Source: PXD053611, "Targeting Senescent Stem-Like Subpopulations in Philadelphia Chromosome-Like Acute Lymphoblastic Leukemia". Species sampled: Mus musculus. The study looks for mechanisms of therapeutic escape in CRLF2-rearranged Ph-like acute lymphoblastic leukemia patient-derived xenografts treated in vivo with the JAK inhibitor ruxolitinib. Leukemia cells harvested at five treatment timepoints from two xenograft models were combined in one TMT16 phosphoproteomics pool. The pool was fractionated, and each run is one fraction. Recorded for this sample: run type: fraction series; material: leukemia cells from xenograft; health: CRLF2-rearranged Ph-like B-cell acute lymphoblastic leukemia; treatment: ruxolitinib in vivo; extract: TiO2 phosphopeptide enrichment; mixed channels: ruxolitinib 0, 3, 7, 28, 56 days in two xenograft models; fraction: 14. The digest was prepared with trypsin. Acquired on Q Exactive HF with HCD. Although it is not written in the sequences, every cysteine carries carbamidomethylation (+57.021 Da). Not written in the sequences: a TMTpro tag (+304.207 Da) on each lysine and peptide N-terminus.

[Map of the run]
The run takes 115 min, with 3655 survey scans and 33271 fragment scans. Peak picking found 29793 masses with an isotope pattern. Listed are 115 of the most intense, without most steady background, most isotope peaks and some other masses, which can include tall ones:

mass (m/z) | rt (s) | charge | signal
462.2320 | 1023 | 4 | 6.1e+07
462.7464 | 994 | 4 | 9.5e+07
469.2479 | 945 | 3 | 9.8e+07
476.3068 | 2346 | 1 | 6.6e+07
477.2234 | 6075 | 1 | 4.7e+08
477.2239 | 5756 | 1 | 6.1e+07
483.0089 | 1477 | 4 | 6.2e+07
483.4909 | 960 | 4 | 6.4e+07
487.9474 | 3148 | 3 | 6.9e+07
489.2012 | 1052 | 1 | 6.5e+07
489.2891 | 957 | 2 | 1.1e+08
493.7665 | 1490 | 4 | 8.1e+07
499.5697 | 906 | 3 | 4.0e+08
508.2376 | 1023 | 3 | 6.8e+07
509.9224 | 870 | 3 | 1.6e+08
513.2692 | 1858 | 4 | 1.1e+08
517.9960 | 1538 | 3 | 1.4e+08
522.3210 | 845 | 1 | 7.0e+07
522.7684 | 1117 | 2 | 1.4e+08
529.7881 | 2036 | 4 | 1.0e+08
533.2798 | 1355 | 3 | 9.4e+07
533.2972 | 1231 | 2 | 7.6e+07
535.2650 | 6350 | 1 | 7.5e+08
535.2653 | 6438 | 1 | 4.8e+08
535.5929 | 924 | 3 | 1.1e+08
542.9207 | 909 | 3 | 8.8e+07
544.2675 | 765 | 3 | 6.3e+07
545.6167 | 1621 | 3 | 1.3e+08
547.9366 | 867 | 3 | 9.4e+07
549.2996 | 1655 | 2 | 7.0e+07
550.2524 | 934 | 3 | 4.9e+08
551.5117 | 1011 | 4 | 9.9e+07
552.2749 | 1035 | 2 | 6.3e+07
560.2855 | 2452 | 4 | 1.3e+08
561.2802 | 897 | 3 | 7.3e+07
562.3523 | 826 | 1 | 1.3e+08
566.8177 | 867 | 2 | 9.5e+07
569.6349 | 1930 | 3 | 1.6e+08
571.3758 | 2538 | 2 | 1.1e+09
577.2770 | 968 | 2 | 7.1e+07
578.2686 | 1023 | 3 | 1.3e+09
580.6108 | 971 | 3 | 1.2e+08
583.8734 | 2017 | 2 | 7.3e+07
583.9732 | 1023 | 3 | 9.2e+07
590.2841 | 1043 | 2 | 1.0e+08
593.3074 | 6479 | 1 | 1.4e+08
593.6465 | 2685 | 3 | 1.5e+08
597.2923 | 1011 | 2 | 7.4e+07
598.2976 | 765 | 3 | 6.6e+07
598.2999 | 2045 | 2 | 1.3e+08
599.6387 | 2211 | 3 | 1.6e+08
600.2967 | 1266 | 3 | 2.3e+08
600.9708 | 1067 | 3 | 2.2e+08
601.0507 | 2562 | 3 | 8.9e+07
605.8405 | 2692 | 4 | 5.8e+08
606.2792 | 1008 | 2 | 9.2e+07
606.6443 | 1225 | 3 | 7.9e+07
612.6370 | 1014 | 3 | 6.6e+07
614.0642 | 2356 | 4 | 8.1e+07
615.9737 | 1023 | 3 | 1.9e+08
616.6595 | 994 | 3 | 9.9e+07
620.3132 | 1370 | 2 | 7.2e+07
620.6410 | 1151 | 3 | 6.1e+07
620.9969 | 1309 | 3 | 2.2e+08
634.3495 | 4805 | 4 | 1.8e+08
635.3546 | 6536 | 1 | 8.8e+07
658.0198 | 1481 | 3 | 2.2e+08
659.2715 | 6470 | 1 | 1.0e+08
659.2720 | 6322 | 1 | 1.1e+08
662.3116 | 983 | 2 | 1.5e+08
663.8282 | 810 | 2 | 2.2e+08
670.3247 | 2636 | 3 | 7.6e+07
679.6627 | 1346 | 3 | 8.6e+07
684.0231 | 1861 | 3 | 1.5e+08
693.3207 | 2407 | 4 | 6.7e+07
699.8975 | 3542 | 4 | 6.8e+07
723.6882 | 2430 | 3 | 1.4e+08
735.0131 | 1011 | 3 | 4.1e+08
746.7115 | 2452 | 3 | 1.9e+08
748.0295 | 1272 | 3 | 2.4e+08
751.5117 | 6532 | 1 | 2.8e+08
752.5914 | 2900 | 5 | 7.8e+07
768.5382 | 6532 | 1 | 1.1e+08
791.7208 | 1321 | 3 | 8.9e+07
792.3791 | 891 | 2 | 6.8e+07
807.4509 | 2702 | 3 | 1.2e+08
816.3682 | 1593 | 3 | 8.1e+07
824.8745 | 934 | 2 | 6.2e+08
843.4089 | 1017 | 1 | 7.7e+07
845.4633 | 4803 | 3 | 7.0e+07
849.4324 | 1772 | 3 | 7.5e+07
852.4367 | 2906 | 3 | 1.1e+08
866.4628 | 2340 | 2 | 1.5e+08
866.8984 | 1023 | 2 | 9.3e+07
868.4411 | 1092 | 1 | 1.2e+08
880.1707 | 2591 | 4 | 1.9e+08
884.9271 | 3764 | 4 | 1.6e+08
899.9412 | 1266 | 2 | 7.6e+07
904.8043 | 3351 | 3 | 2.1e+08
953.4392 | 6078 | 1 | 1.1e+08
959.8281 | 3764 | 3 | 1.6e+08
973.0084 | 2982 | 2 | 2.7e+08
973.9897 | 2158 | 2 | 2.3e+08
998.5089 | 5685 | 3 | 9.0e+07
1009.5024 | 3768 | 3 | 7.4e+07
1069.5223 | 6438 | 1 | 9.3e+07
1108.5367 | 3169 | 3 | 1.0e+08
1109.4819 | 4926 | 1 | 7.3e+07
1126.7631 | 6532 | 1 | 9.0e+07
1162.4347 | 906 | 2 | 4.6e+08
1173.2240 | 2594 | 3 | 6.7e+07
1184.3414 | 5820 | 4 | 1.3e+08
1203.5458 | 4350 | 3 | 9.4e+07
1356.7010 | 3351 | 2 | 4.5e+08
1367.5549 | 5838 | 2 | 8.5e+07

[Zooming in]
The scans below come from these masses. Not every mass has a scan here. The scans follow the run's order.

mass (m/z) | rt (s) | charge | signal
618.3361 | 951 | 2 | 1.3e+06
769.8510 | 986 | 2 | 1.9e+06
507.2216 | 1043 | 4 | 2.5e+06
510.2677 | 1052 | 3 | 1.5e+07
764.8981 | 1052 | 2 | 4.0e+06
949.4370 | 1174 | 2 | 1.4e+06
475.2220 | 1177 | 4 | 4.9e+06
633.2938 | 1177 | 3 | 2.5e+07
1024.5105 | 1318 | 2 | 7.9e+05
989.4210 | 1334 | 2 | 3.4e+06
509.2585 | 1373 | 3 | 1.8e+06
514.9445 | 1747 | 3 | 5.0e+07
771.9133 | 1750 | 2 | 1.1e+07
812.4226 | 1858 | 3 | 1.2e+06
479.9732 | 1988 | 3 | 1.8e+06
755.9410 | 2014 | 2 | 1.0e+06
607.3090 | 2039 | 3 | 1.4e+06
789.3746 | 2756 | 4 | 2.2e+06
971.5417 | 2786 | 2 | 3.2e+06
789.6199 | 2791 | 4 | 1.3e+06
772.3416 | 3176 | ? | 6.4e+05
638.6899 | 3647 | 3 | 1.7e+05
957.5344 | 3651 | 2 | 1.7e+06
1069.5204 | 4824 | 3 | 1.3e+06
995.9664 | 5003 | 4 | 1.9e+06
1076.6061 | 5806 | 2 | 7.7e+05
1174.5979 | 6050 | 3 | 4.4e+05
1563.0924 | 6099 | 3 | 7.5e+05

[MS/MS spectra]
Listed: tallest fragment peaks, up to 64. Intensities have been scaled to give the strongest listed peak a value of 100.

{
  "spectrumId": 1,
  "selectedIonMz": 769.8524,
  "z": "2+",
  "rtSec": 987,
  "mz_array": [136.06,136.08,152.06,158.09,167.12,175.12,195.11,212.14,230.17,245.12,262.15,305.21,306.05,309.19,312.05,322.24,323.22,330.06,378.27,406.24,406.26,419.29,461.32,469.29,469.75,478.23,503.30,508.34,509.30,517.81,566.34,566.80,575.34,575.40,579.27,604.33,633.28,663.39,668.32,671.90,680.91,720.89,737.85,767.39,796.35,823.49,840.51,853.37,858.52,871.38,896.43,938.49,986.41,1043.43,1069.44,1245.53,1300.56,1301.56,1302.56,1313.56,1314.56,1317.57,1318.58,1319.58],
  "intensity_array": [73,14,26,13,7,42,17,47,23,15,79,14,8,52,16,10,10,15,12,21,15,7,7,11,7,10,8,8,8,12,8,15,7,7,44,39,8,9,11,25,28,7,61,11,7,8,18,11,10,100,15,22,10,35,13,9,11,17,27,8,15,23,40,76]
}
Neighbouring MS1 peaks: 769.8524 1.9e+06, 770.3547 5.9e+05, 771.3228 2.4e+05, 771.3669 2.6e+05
Sequence: TM[Oxidation]DYETSESR, near certain
What each peak is: y1 175.12, y2 262.15, y4 478.23, y5 579.27, y7 871.38, y8 986.41, b1 406.26, b3 668.32, y1-NH3 158.09, y2-NH3 245.12, y7-H2O 853.37, y9-CH4SO 1069.44, b3-CH4SO 604.33, b4-CH4SO 767.39, b5-CH4SO 896.43, a1 378.27, p-CH4SO²⁺ 737.85, imm Y 136.08, cleaved tag 305.21

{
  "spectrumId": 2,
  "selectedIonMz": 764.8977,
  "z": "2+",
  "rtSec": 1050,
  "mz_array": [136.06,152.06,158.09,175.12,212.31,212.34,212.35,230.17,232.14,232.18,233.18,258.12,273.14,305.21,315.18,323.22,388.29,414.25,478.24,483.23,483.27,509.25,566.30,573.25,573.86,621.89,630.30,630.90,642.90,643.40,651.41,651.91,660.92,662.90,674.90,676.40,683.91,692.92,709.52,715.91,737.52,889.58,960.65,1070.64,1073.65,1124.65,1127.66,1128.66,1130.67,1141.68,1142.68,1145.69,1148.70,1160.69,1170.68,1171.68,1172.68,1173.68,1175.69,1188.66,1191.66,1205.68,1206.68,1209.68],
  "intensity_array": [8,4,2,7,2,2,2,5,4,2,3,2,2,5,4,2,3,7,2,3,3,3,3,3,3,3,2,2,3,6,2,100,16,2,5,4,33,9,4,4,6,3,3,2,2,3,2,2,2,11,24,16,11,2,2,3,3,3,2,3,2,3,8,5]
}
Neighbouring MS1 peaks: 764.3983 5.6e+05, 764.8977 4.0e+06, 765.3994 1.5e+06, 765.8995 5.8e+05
Sequence: KM[Oxidation]S[Phospho]VM[Oxidation]GR, very likely
What each peak is: y1 175.12, y2 232.14, y4 478.24, b1 737.52, y1-NH3 158.09, y3-CH4SO 315.18, y4-CH4SO 414.25, a1 709.52, p-H3PO4²⁺ 715.91, cleaved tag 305.21

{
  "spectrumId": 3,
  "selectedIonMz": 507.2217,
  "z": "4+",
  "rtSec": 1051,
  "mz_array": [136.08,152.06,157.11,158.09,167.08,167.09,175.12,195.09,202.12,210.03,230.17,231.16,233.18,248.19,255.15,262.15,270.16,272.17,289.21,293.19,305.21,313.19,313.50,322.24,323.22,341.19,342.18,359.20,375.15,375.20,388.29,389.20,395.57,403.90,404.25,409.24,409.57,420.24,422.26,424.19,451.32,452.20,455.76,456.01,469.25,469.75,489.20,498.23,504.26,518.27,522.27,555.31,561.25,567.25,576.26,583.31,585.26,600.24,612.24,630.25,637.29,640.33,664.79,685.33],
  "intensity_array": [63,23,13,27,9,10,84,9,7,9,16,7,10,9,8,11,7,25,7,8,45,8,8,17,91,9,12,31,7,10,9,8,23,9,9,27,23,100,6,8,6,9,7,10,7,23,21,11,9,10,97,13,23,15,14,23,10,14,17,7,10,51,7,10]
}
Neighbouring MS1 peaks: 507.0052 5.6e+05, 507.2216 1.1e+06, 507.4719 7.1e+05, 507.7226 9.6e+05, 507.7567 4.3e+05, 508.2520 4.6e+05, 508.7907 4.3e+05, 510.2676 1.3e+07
Sequence: DYGHSS[Phospho]SRDDYPSR, toss-up or DYGHS[Phospho]SSRDDYPSR, toss-up or DYGHSSS[Phospho]RDDYPSR, long shot
What each peak is for the first candidate: y1 175.12, y2 262.15, y3 359.20, y4 522.27, y5 637.29, y8²⁺ 498.23, b1 420.24, b2 583.31, b3 640.33, b4²⁺ 389.20, y1-H2O 157.11, y1-NH3 158.09, y3-H2O 341.19, y3-NH3 342.18, y4-H2O 504.26, y10-H3PO4²⁺ 576.26, a2 555.31, internal GH-CO 167.09, internal GH 195.09, imm Y 136.08, cleaved tag 305.21

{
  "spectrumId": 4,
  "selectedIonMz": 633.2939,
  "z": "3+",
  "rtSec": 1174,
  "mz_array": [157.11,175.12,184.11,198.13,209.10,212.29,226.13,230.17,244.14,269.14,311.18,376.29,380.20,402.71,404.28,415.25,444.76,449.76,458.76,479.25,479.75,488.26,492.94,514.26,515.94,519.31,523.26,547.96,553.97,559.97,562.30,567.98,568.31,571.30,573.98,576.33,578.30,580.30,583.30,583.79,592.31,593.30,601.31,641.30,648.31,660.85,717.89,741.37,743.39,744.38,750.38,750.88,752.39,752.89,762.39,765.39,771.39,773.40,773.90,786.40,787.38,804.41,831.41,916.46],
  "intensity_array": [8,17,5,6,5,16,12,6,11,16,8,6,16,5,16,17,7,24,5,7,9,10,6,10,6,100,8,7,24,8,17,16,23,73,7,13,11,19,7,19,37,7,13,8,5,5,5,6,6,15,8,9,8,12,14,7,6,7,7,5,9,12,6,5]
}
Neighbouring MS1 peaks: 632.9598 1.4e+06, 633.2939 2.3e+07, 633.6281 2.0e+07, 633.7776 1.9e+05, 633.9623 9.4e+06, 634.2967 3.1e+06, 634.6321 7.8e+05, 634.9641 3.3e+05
Sequence: VDGPRS[Phospho]PSYGRS[Phospho]R, very likely or VDGPRS[Phospho]PS[Phospho]YGRSR, long shot
What each peak is for the first candidate: y1 175.12, b1 404.28, b2 519.31, b3 576.33, b5²⁺ 415.25, y1-H2O 157.11, y2-H3PO4 244.14, y7-H3PO4 804.41, y7-H3PO4²⁺ 402.71, y11-H3PO4²⁺ 641.30, b6-H3PO4²⁺ 449.76, a1 376.29, internal GPR 311.18

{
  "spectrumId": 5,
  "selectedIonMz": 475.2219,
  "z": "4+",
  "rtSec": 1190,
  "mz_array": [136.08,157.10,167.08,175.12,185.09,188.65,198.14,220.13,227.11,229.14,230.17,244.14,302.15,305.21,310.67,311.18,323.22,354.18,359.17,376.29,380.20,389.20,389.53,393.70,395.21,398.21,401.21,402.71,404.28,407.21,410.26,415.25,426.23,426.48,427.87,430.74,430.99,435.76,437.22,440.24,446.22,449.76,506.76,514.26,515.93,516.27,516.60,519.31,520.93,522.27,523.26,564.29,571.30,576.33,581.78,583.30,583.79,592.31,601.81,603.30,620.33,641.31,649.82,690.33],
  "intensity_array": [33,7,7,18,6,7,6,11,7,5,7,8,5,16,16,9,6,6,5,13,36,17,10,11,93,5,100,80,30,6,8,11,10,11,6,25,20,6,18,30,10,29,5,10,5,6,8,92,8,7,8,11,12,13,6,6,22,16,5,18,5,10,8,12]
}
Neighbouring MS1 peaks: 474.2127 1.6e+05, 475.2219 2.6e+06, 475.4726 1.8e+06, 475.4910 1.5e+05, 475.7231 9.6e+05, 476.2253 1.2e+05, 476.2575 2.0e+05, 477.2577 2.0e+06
The same neutral mass as scan 4, in a different charge state and at about the same time. The peaks in common include scan 4's b1, b2, b3, b5²⁺ and y1.
Sequence: VDGPRS[Phospho]PSYGRS[Phospho]R, very likely
What each peak is: y1 175.12, b1 404.28, b2 519.31, b3 576.33, b5²⁺ 415.25, y2-H3PO4 244.14, y4-H3PO4²⁺ 229.14, y5-H3PO4 620.33, y5-H3PO4²⁺ 310.67, y6-H3PO4²⁺ 354.18, y7-H3PO4²⁺ 402.71, b6-H3PO4²⁺ 449.76, b8-H2O²⁺ 581.78, a1 376.29, internal GPR 311.18, imm Y 136.08, cleaved tag 305.21

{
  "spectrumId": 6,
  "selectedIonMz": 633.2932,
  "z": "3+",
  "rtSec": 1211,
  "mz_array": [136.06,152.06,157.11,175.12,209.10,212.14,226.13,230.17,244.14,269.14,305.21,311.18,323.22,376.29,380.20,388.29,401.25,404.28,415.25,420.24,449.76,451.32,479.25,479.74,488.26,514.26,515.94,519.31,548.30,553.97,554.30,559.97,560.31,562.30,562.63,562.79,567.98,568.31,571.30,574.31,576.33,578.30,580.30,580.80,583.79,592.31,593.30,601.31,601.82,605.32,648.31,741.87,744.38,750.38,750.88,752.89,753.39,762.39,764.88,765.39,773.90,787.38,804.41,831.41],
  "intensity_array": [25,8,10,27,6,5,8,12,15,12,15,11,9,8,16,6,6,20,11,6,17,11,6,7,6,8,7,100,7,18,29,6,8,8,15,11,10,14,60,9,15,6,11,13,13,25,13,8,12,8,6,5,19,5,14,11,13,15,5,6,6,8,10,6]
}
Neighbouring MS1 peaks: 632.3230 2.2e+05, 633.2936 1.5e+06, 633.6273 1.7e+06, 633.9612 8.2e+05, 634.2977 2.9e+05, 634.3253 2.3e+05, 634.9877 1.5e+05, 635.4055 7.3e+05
The same neutral mass as scan 5, in a different charge state and at about the same time. Recurring here: that scan's b1, b2, b3, b5²⁺ and y1.
Sequence: VDGPRS[Phospho]PSYGRS[Phospho]R, very likely or VDGPRS[Phospho]PS[Phospho]YGRSR, long shot
What each peak is for the first candidate: y1 175.12, b1 404.28, b2 519.31, b3 576.33, b5²⁺ 415.25, y1-H2O 157.11, y2-H3PO4 244.14, y7-H3PO4 804.41, b6-H3PO4²⁺ 449.76, a1 376.29, internal GPR 311.18, cleaved tag 305.21

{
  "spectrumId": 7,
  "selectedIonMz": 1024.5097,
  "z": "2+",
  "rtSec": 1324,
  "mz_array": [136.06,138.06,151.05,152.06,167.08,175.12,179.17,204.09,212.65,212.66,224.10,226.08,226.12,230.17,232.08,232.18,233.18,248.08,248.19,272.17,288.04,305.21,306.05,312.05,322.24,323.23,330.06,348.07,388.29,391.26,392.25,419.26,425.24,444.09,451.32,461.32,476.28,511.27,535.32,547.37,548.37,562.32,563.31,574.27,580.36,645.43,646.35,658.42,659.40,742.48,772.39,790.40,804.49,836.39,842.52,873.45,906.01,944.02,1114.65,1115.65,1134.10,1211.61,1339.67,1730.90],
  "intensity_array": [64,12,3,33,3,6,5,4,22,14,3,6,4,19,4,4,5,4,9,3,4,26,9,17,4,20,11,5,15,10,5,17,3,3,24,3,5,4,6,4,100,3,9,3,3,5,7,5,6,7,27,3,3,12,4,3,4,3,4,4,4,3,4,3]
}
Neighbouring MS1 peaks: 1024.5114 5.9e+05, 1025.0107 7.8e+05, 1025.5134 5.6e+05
Sequence: NGSM[Oxidation]GS[Phospho]PVNQQPK, near certain
What each peak is: y1 451.32, y2 548.37, y4 804.49, y7 1114.65, b1 419.26, b2 476.28, b3 563.31, y3-H2O 658.42, y3-NH3 659.40, b4-CH4SO 646.35, b6-H3PO4 836.39, a1 391.26, a3 535.32, cleaved tag 305.21, y7+i 1115.65

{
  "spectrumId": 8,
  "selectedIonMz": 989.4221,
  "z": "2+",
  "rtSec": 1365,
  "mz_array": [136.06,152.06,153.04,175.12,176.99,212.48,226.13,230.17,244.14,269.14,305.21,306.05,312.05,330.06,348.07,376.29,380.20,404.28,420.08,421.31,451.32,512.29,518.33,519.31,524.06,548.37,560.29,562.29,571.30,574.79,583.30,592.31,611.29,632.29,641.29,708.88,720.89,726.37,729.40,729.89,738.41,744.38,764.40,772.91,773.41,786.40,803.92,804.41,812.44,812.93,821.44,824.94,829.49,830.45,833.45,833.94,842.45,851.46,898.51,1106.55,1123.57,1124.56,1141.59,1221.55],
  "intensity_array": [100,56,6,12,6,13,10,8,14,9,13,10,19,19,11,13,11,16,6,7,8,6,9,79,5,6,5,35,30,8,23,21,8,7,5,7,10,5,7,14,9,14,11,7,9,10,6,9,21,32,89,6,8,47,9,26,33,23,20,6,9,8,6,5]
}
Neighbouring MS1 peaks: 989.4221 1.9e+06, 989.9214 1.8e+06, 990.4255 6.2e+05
Sequence: unknown

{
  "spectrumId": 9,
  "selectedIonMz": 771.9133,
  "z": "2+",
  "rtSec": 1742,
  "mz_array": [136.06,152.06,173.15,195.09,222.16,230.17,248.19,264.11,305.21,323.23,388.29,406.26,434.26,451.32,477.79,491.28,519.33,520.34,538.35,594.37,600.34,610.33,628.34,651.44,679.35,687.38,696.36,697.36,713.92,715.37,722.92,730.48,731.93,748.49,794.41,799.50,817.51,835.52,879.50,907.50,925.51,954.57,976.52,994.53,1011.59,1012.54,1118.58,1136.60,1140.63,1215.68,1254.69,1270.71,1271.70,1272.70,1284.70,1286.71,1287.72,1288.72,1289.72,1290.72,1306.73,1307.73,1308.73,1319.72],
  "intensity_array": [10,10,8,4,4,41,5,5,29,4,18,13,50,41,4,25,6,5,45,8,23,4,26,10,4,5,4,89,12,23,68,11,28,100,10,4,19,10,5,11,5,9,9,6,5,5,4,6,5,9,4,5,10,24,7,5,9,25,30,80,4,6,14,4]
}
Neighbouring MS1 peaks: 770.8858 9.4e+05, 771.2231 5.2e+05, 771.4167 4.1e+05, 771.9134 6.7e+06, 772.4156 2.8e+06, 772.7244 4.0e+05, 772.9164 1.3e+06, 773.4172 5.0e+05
Sequence: EGHS[Phospho]PLSK, near certain
What each peak is: y1 451.32, y2 538.35, y3 651.44, y4 748.49, b1 434.26, b2 491.28, b3 628.34, y2-H2O 520.34, y4-H2O 730.48, y5-H3PO4 817.51, y6-H3PO4 954.57, y6-H3PO4²⁺ 477.79, y7-H3PO4 1011.59, b3-H2O 610.33, b4-H3PO4 697.36, b5-H3PO4 794.41, b6-H3PO4 907.50, b7-H3PO4 994.53, a1 406.26, a3 600.34, p-H3PO4²⁺ 722.92, internal GH 195.09, cleaved tag 305.21

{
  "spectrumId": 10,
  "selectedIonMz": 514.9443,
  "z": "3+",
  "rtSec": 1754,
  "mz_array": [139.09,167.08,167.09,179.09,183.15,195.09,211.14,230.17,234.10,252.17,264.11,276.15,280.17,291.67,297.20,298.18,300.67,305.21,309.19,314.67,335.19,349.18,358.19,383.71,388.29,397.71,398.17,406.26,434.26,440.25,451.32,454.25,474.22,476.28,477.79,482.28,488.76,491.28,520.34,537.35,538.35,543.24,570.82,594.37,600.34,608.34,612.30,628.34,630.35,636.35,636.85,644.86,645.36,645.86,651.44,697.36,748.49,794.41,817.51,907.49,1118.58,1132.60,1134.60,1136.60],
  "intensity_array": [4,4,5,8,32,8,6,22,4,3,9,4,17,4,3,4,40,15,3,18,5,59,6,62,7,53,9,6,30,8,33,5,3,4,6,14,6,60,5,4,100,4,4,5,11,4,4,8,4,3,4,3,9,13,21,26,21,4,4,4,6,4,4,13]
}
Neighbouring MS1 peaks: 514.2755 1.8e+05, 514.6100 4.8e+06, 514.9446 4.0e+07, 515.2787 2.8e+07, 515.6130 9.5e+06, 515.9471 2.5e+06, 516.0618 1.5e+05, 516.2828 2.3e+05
The same neutral mass as scan 9, at another charge and at about the same time. The peaks in common include scan 9's b1, b2, b3, y1, y2, y3 and y4.
Sequence: EGHS[Phospho]PLSK, near certain
What each peak is: y1 451.32, y2 538.35, y3 651.44, y4 748.49, b1 434.26, b2 491.28, b3 628.34, b3²⁺ 314.67, b4²⁺ 398.17, y2-H2O 520.34, y5-H3PO4 817.51, y6-H3PO4²⁺ 477.79, b4-H3PO4 697.36, b4-H3PO4²⁺ 349.18, b5-H3PO4 794.41, b5-H3PO4²⁺ 397.71, b6-H3PO4 907.49, b6-H3PO4²⁺ 454.25, a1 406.26, a3 600.34, p-H3PO4³⁺ 482.28, internal GH-CO 167.09, internal PL-CO 183.15, internal GH 195.09, internal PL 211.14, internal PLS-H2O 280.17, internal PLS 298.18, cleaved tag 305.21

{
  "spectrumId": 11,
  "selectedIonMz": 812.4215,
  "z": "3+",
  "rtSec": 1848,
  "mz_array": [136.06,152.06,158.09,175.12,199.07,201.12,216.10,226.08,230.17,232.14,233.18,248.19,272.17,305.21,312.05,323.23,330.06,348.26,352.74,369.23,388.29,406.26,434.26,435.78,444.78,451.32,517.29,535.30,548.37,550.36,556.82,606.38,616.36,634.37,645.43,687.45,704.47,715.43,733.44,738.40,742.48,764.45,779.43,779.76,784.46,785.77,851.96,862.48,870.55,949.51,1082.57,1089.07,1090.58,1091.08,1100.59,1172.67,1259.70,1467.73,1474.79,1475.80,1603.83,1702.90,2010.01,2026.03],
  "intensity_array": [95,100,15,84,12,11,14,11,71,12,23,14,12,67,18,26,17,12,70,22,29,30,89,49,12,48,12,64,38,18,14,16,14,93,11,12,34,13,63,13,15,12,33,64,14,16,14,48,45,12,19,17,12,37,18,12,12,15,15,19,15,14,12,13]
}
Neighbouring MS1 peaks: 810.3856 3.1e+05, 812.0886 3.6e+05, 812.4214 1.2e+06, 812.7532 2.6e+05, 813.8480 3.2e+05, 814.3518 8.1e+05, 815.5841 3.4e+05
Sequence: ETVVESQSSQSPS[Phospho]PKR picked at isotope +1, very likely
What each peak is: y1 175.12, y3 704.47, y3²⁺ 352.74, b1 434.26, b2 535.30, b3 634.37, b4 733.44, b5 862.48, b6 949.51, y1-NH3 158.09, y3-NH3 687.45, y5-H3PO4 870.55, y5-H3PO4²⁺ 435.78, y8-H3PO4 1172.67, y9-H3PO4 1259.70, y10-H2O 1467.73, y11-H3PO4 1474.79, y12-H3PO4 1603.83, y13-H3PO4 1702.90, y13-H3PO4²⁺ 851.96, b2-H2O 517.29, b3-H2O 616.36, b4-H2O 715.43, a1 406.26, a3 606.38, p-H3PO4³⁺ 779.43, internal TV 201.12, internal SQ 216.10, cleaved tag 305.21, p-H3PO4³⁺+i 779.76, y11-H3PO4+i 1475.80

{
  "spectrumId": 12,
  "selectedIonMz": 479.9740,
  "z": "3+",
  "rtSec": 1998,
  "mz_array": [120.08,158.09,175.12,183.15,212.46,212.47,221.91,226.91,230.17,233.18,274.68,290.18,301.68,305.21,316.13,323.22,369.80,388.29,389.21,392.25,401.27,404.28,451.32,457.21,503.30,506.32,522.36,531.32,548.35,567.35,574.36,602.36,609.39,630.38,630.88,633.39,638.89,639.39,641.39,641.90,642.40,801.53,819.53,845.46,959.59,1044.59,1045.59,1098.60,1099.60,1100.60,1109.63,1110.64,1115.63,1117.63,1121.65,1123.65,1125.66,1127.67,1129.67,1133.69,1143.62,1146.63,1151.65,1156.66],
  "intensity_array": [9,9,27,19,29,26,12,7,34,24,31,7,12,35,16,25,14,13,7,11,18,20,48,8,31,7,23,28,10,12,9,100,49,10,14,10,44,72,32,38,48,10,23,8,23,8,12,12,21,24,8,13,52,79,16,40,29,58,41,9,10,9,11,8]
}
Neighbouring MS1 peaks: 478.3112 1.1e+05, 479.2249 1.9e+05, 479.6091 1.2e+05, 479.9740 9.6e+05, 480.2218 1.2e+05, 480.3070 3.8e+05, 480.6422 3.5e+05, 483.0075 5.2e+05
Sequence: SRAPISAK, near certain
What each peak is: y1 451.32, y2 522.36, y3 609.39, y5 819.53, b1 392.25, b2 548.35, b2²⁺ 274.68, b2-NH3 531.32, b3-NH3 602.36, b3-NH3²⁺ 301.68, cleaved tag 305.21

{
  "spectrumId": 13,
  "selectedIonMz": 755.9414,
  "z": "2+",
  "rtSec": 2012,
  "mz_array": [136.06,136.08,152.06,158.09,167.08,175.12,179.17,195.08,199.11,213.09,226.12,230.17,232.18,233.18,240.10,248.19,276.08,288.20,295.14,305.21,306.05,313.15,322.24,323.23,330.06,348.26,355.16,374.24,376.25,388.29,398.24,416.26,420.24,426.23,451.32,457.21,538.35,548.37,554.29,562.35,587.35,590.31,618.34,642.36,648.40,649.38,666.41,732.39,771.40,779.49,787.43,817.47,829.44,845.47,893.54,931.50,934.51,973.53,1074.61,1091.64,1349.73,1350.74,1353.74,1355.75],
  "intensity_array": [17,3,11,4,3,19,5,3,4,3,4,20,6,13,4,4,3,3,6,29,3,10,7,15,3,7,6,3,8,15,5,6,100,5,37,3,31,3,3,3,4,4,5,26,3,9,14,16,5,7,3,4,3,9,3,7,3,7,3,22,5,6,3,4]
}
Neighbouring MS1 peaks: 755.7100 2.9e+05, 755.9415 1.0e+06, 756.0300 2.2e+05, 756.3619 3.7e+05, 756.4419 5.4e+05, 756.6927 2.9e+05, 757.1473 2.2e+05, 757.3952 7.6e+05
Sequence: DPTNIQSK, near certain
What each peak is: y1 451.32, y2 538.35, y3 666.41, y4 779.49, y5 893.54, y7 1091.64, b1 420.24, b3 618.34, b4 732.39, b5 845.47, b6 973.53, y3-H2O 648.40, y3-NH3 649.38, y7-NH3 1074.61, a5 817.47, internal PT 199.11, internal PTN-H2O 295.14, internal PTN 313.15, internal PTNI 426.23, internal PTNIQ 554.29, cleaved tag 305.21

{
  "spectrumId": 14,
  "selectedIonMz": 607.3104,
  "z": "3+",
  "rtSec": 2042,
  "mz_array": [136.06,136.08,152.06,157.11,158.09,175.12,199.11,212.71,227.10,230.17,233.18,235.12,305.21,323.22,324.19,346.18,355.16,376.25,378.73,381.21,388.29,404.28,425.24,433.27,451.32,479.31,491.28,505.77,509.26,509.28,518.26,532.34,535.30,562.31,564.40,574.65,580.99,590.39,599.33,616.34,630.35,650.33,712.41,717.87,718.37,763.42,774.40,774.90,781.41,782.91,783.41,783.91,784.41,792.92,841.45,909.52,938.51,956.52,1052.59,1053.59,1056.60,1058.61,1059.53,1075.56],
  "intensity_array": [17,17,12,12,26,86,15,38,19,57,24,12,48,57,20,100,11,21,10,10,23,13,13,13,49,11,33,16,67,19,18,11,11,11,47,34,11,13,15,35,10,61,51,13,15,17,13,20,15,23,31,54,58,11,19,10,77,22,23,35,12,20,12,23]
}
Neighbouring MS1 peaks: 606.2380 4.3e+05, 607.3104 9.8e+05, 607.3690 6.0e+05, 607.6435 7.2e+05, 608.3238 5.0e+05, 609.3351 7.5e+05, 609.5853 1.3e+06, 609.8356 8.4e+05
Sequence: ADRHPELS[Phospho]QNLR, near certain
What each peak is: y1 175.12, b1 376.25, b2 491.28, b3²⁺ 324.19, b6²⁺ 505.77, b7²⁺ 562.31, y1-H2O 157.11, y1-NH3 158.09, y5-H3PO4 599.33, y6-H3PO4 712.41, y7-H3PO4 841.45, y8-H3PO4 938.51, y9-H3PO4 1075.56, y10-H3PO4²⁺ 616.34, b3-NH3 630.35, b10-H3PO4²⁺ 717.87, p-H3PO4³⁺ 574.65, cleaved tag 305.21, b10-H3PO4²⁺+i 718.37

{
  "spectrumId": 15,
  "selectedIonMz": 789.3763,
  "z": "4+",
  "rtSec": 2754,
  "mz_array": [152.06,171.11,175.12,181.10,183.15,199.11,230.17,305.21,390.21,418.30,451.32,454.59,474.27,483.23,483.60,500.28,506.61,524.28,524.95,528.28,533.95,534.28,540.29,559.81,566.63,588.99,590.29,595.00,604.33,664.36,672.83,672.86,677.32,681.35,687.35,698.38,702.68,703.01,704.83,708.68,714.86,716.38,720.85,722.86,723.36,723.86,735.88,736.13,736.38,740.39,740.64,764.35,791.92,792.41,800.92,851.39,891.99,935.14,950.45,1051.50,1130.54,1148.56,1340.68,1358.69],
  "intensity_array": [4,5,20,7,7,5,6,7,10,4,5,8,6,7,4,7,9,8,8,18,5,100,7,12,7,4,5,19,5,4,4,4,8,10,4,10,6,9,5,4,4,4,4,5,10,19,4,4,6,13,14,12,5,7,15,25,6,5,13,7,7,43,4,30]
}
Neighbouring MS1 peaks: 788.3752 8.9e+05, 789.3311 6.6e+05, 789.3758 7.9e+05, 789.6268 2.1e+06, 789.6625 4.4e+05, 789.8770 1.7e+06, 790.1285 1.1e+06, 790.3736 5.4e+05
Sequence: LREQGTESRS[Phospho]ST[Phospho]PLPTVSSSAENTR, long shot or LREQGTESRSS[Phospho]T[Phospho]PLPTVSSSAENTR, long shot or LREQGTES[Phospho]RSST[Phospho]PLPTVSSSAENTR, long shot or LREQGTESRS[Phospho]S[Phospho]TPLPTVSSSAENTR, long shot
What each peak is for the first candidate: y1 175.12, y3 390.21, y5 590.29, y6 677.32, y7 764.35, y8 851.39, y9 950.45, y10 1051.50, y11 1148.56, y13 1358.69, b1 418.30, b7²⁺ 559.81, b9³⁺ 454.59, y11-H2O 1130.54, y13-H2O 1340.68, b9-NH3²⁺ 672.86, cleaved tag 305.21

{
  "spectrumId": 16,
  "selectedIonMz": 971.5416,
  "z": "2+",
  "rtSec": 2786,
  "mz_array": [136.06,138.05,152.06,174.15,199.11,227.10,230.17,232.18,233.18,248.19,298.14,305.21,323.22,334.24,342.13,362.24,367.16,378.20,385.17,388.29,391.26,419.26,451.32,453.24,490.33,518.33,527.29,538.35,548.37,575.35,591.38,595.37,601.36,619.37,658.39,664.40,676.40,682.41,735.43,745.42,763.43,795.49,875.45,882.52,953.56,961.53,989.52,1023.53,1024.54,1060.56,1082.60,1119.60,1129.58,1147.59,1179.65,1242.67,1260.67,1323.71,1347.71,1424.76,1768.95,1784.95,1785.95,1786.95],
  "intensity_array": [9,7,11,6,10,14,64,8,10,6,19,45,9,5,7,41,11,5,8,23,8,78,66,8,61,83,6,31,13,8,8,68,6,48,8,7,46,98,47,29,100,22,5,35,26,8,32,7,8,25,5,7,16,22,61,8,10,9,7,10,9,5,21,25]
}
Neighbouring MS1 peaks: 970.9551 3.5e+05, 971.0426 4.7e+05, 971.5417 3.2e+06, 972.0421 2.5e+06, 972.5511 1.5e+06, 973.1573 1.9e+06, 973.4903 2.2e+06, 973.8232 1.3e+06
Sequence: GGVTGSPEASISGSK, near certain
What each peak is: y1 451.32, y2 538.35, y3 595.37, y4 682.41, y5 795.49, y6 882.52, y7 953.56, y8 1082.60, y9 1179.65, y11 1323.71, y12 1424.76, b1 362.24, b2 419.26, b3 518.33, b4 619.37, b5 676.40, b6 763.43, b8 989.52, b9 1060.56, b10 1147.59, b11 1260.67, b12 1347.71, y4-H2O 664.40, b4-H2O 601.36, b5-H2O 658.39, b6-H2O 745.42, b10-H2O 1129.58, b11-H2O 1242.67, a1 334.24, a2 391.26, a3 490.33, a4 591.38, a6 735.43, a8 961.53, a10 1119.60, internal PE-CO 199.11, internal PE 227.10, internal PEA 298.14, internal SPEA 385.17, cleaved tag 305.21

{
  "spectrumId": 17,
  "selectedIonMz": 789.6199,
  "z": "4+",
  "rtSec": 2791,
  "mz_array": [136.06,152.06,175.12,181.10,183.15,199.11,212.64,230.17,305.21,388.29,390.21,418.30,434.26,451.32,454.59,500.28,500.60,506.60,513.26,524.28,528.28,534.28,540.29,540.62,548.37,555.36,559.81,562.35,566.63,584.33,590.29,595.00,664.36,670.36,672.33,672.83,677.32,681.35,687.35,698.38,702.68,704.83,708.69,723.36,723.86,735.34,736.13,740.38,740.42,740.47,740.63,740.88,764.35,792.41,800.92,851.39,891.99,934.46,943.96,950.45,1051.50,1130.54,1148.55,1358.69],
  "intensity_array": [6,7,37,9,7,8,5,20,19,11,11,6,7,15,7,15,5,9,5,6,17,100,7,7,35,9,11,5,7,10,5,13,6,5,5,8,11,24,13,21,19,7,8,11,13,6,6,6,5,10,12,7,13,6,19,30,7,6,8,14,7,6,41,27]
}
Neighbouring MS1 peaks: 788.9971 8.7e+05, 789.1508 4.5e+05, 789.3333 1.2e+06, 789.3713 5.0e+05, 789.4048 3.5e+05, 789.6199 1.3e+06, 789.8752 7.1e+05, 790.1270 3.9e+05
Sequence: LREQGTESRSS[Phospho]T[Phospho]PLPTVSSSAENTR picked at isotope +1, long shot or LREQGTESRS[Phospho]ST[Phospho]PLPTVSSSAENTR picked at isotope +1, long shot or LREQGTES[Phospho]RSST[Phospho]PLPTVSSSAENTR picked at isotope +1, long shot or LREQGTESRS[Phospho]S[Phospho]TPLPTVSSSAENTR picked at isotope +1, long shot
What each peak is for the first candidate: y1 175.12, y3 390.21, y5 590.29, y6 677.32, y7 764.35, y8 851.39, y9 950.45, y10 1051.50, y11 1148.55, y13 1358.69, b1 418.30, b7²⁺ 559.81, b9³⁺ 454.59, y11-H2O 1130.54, cleaved tag 305.21

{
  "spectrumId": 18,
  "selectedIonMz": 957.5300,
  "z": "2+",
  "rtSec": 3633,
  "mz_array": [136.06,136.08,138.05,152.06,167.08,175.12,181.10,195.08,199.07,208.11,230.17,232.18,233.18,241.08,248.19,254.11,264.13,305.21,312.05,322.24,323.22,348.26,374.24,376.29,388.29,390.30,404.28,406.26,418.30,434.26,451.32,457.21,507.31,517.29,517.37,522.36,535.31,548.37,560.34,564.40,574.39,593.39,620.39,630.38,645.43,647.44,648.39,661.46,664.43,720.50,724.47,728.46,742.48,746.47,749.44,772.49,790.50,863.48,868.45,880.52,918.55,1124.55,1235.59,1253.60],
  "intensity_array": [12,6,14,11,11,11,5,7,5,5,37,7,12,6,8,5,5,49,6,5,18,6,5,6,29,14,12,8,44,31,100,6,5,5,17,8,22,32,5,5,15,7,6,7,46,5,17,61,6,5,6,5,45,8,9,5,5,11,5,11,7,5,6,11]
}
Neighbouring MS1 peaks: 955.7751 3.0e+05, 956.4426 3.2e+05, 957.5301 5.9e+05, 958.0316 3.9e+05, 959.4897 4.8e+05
Sequence: ETLTNCTEPLK, near certain
What each peak is: y1 451.32, y2 564.40, y3 661.46, y4 790.50, b1 434.26, b2 535.31, b3 648.39, b4 749.44, b5 863.48, b7 1124.55, b8 1253.60, y4-H2O 772.49, b2-H2O 517.29, b3-H2O 630.38, b8-H2O 1235.59, a1 406.26, a2 507.31, a3 620.39, cleaved tag 305.21

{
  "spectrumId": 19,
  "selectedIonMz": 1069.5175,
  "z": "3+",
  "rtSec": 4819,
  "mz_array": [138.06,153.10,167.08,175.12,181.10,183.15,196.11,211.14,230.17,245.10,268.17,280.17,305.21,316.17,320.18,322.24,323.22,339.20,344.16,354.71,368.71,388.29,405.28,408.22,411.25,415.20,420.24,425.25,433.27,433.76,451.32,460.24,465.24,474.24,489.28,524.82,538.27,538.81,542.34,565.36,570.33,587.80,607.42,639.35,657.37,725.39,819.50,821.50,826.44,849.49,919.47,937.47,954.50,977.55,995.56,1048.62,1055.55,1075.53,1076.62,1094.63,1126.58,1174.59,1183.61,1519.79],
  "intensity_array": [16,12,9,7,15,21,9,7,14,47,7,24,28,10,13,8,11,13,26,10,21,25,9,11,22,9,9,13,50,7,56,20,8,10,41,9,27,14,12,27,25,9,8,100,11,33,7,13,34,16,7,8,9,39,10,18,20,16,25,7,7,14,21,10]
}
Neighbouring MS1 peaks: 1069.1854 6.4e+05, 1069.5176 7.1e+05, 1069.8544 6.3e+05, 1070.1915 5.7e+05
Sequence: QHS[Phospho]PIQVPM[Oxidation]VAGS[Phospho]PLGATQTCNK picked at isotope +1, very likely or QHS[Phospho]PIQVP[Oxidation]MVAGS[Phospho]PLGATQTCNK picked at isotope +1, long shot
What each peak is for the first candidate: y1 451.32, y2 565.36, y3 725.39, y4 826.44, y5 954.50, y6 1055.55, y7 1126.58, y8 1183.61, b1 433.27, b2 570.33, b5²⁺ 474.24, b6 1075.53, b6²⁺ 538.27, b7 1174.59, b7²⁺ 587.80, y5-NH3 937.47, y12-H3PO4 1519.79, b3-H3PO4 639.35, b3-H3PO4²⁺ 320.18, b4-H3PO4²⁺ 368.71, b5-H3PO4 849.49, b5-H3PO4²⁺ 425.25, b6-H3PO4 977.55, b6-H3PO4²⁺ 489.28, b7-H3PO4 1076.62, b7-H3PO4²⁺ 538.81, a1 405.28, a2 542.34, internal PI-CO 183.15, internal PI 211.14, internal PM[Oxidation] 245.10, internal PLG 268.17, internal PIQ 339.20, internal VPM[Oxidation] 344.16, internal PM[Oxidation]VA 415.20, cleaved tag 305.21

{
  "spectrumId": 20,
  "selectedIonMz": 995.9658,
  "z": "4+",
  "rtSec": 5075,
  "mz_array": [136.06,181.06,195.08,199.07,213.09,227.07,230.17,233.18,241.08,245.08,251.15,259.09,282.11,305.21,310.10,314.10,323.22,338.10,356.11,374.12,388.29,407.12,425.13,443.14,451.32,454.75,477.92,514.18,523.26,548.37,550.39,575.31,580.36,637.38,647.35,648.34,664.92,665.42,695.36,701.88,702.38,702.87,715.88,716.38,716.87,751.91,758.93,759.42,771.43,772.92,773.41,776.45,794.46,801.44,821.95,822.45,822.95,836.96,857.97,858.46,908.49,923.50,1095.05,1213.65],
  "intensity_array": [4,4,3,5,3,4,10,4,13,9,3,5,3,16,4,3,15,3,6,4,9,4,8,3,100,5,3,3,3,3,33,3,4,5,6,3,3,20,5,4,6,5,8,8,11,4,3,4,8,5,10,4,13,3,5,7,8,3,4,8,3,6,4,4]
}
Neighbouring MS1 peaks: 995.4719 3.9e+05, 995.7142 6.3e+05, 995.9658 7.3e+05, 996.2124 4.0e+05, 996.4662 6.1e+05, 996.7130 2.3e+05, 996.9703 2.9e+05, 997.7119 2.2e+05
Sequence: unknown

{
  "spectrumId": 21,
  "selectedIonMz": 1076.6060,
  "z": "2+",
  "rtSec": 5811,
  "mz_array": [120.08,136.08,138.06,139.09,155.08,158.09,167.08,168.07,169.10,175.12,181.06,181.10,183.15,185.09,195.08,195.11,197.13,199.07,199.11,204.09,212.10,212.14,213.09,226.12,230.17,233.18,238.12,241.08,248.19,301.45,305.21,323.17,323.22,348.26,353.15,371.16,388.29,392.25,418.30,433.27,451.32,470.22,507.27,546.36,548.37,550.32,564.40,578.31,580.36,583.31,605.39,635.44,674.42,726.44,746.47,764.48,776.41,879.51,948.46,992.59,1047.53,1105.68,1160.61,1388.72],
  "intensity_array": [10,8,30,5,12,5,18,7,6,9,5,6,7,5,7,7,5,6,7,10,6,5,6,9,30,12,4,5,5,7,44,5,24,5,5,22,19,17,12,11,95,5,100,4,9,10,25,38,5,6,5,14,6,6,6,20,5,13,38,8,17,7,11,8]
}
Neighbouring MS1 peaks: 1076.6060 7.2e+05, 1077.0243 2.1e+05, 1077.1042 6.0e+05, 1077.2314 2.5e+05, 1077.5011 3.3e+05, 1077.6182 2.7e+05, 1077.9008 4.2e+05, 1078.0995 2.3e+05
Sequence: SDAPTGDVLLDEALK, near certain
What each peak is: y1 451.32, y2 564.40, y3 635.44, y4 764.48, y5 879.51, y6 992.59, y7 1105.68, b1 392.25, b2 507.27, b3 578.31, b5 776.41, b7 948.46, b8 1047.53, b9 1160.61, b11 1388.72, y4-H2O 746.47, a3 550.32, internal AP 169.10, internal PT-H2O 181.10, internal PT 199.11, internal PTGD 371.16, internal PTGDV 470.22, internal PTGDVL 583.31, cleaved tag 305.21

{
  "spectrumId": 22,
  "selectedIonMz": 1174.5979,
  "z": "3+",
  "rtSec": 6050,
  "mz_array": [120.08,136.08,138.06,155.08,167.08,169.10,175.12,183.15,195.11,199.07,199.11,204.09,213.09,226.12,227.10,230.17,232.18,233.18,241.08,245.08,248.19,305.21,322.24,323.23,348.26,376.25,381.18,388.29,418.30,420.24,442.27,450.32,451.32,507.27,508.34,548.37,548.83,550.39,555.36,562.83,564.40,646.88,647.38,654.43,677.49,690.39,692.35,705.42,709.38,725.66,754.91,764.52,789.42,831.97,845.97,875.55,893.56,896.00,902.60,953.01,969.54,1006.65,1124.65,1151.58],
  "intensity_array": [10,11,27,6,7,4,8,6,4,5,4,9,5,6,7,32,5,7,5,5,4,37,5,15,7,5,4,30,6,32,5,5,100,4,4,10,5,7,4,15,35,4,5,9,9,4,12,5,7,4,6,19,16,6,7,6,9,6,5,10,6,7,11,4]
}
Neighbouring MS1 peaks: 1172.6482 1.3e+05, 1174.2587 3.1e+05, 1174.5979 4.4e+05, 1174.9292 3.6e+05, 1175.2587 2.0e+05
Sequence: DSGQKPASES[Phospho]LVDETS[Phospho]DIESLLK picked at isotope +1, toss-up or DSGQKPASES[Phospho]LVDET[Phospho]SDIESLLK picked at isotope +1, long shot
What each peak is for the first candidate: y1 451.32, y2 564.40, y3 677.49, y4 764.52, y5 893.56, y6 1006.65, b1 420.24, b2 507.27, b4 692.35, b5 1124.65, b5²⁺ 562.83, b7²⁺ 646.88, b8²⁺ 690.39, b9²⁺ 754.91, y5-H2O 875.55, b10-H3PO4²⁺ 789.42, b11-H3PO4²⁺ 845.97, b13-H3PO4²⁺ 953.01, internal PA 169.10, internal DE 245.08, internal SGQK 705.42, cleaved tag 305.21, b7²⁺+i 647.38

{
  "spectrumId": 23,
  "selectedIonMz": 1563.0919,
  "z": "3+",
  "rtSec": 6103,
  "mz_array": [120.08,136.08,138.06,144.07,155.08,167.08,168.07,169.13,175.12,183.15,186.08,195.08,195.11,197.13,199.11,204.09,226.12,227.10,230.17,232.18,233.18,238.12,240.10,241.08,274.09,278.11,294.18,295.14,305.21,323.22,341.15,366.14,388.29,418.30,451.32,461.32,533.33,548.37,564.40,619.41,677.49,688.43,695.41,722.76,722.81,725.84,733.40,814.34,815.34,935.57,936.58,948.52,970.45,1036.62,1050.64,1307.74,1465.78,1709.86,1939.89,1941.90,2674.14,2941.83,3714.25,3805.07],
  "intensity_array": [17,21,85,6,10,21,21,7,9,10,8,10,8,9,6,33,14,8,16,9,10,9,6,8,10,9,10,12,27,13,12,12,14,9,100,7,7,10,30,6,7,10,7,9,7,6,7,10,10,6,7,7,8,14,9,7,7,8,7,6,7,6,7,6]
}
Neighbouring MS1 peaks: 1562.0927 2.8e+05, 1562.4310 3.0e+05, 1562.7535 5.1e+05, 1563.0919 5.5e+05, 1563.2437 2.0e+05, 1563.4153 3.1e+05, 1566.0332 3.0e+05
Sequence: unidentified

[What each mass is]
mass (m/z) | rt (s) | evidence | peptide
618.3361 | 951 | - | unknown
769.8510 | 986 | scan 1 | TM[Oxidation]DYETSESR
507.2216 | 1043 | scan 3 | DYGHSS[Phospho]SRDDYPSR (site uncertain)
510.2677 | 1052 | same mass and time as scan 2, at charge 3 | KM[Oxidation]S[Phospho]VM[Oxidation]GR
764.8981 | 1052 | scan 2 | KM[Oxidation]S[Phospho]VM[Oxidation]GR
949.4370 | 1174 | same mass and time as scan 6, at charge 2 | VDGPRS[Phospho]PSYGRS[Phospho]R (site uncertain)
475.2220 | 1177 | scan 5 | VDGPRS[Phospho]PSYGRS[Phospho]R
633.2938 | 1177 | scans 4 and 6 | VDGPRS[Phospho]PSYGRS[Phospho]R (site uncertain)
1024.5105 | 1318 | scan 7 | NGSM[Oxidation]GS[Phospho]PVNQQPK
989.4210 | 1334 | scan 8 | unknown
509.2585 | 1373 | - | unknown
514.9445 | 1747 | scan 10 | EGHS[Phospho]PLSK
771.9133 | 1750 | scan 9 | EGHS[Phospho]PLSK
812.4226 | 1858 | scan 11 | ETVVESQSSQSPS[Phospho]PKR picked at isotope +1
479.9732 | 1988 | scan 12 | SRAPISAK
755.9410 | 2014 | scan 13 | DPTNIQSK
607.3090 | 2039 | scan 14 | ADRHPELS[Phospho]QNLR
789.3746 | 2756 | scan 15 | LREQGTESRS[Phospho]ST[Phospho]PLPTVSSSAENTR (only a guess)
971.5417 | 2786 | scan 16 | GGVTGSPEASISGSK
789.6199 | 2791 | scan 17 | LREQGTESRSS[Phospho]T[Phospho]PLPTVSSSAENTR picked at isotope +1 (only a guess)
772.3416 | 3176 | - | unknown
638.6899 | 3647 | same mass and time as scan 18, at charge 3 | ETLTNCTEPLK
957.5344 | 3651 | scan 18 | ETLTNCTEPLK
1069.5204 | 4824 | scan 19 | QHS[Phospho]PIQVPM[Oxidation]VAGS[Phospho]PLGATQTCNK picked at isotope +1 (site uncertain)
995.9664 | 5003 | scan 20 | unknown
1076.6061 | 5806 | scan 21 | SDAPTGDVLLDEALK
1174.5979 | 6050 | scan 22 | DSGQKPASES[Phospho]LVDETS[Phospho]DIESLLK picked at isotope +1 (site uncertain)
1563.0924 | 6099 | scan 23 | unknown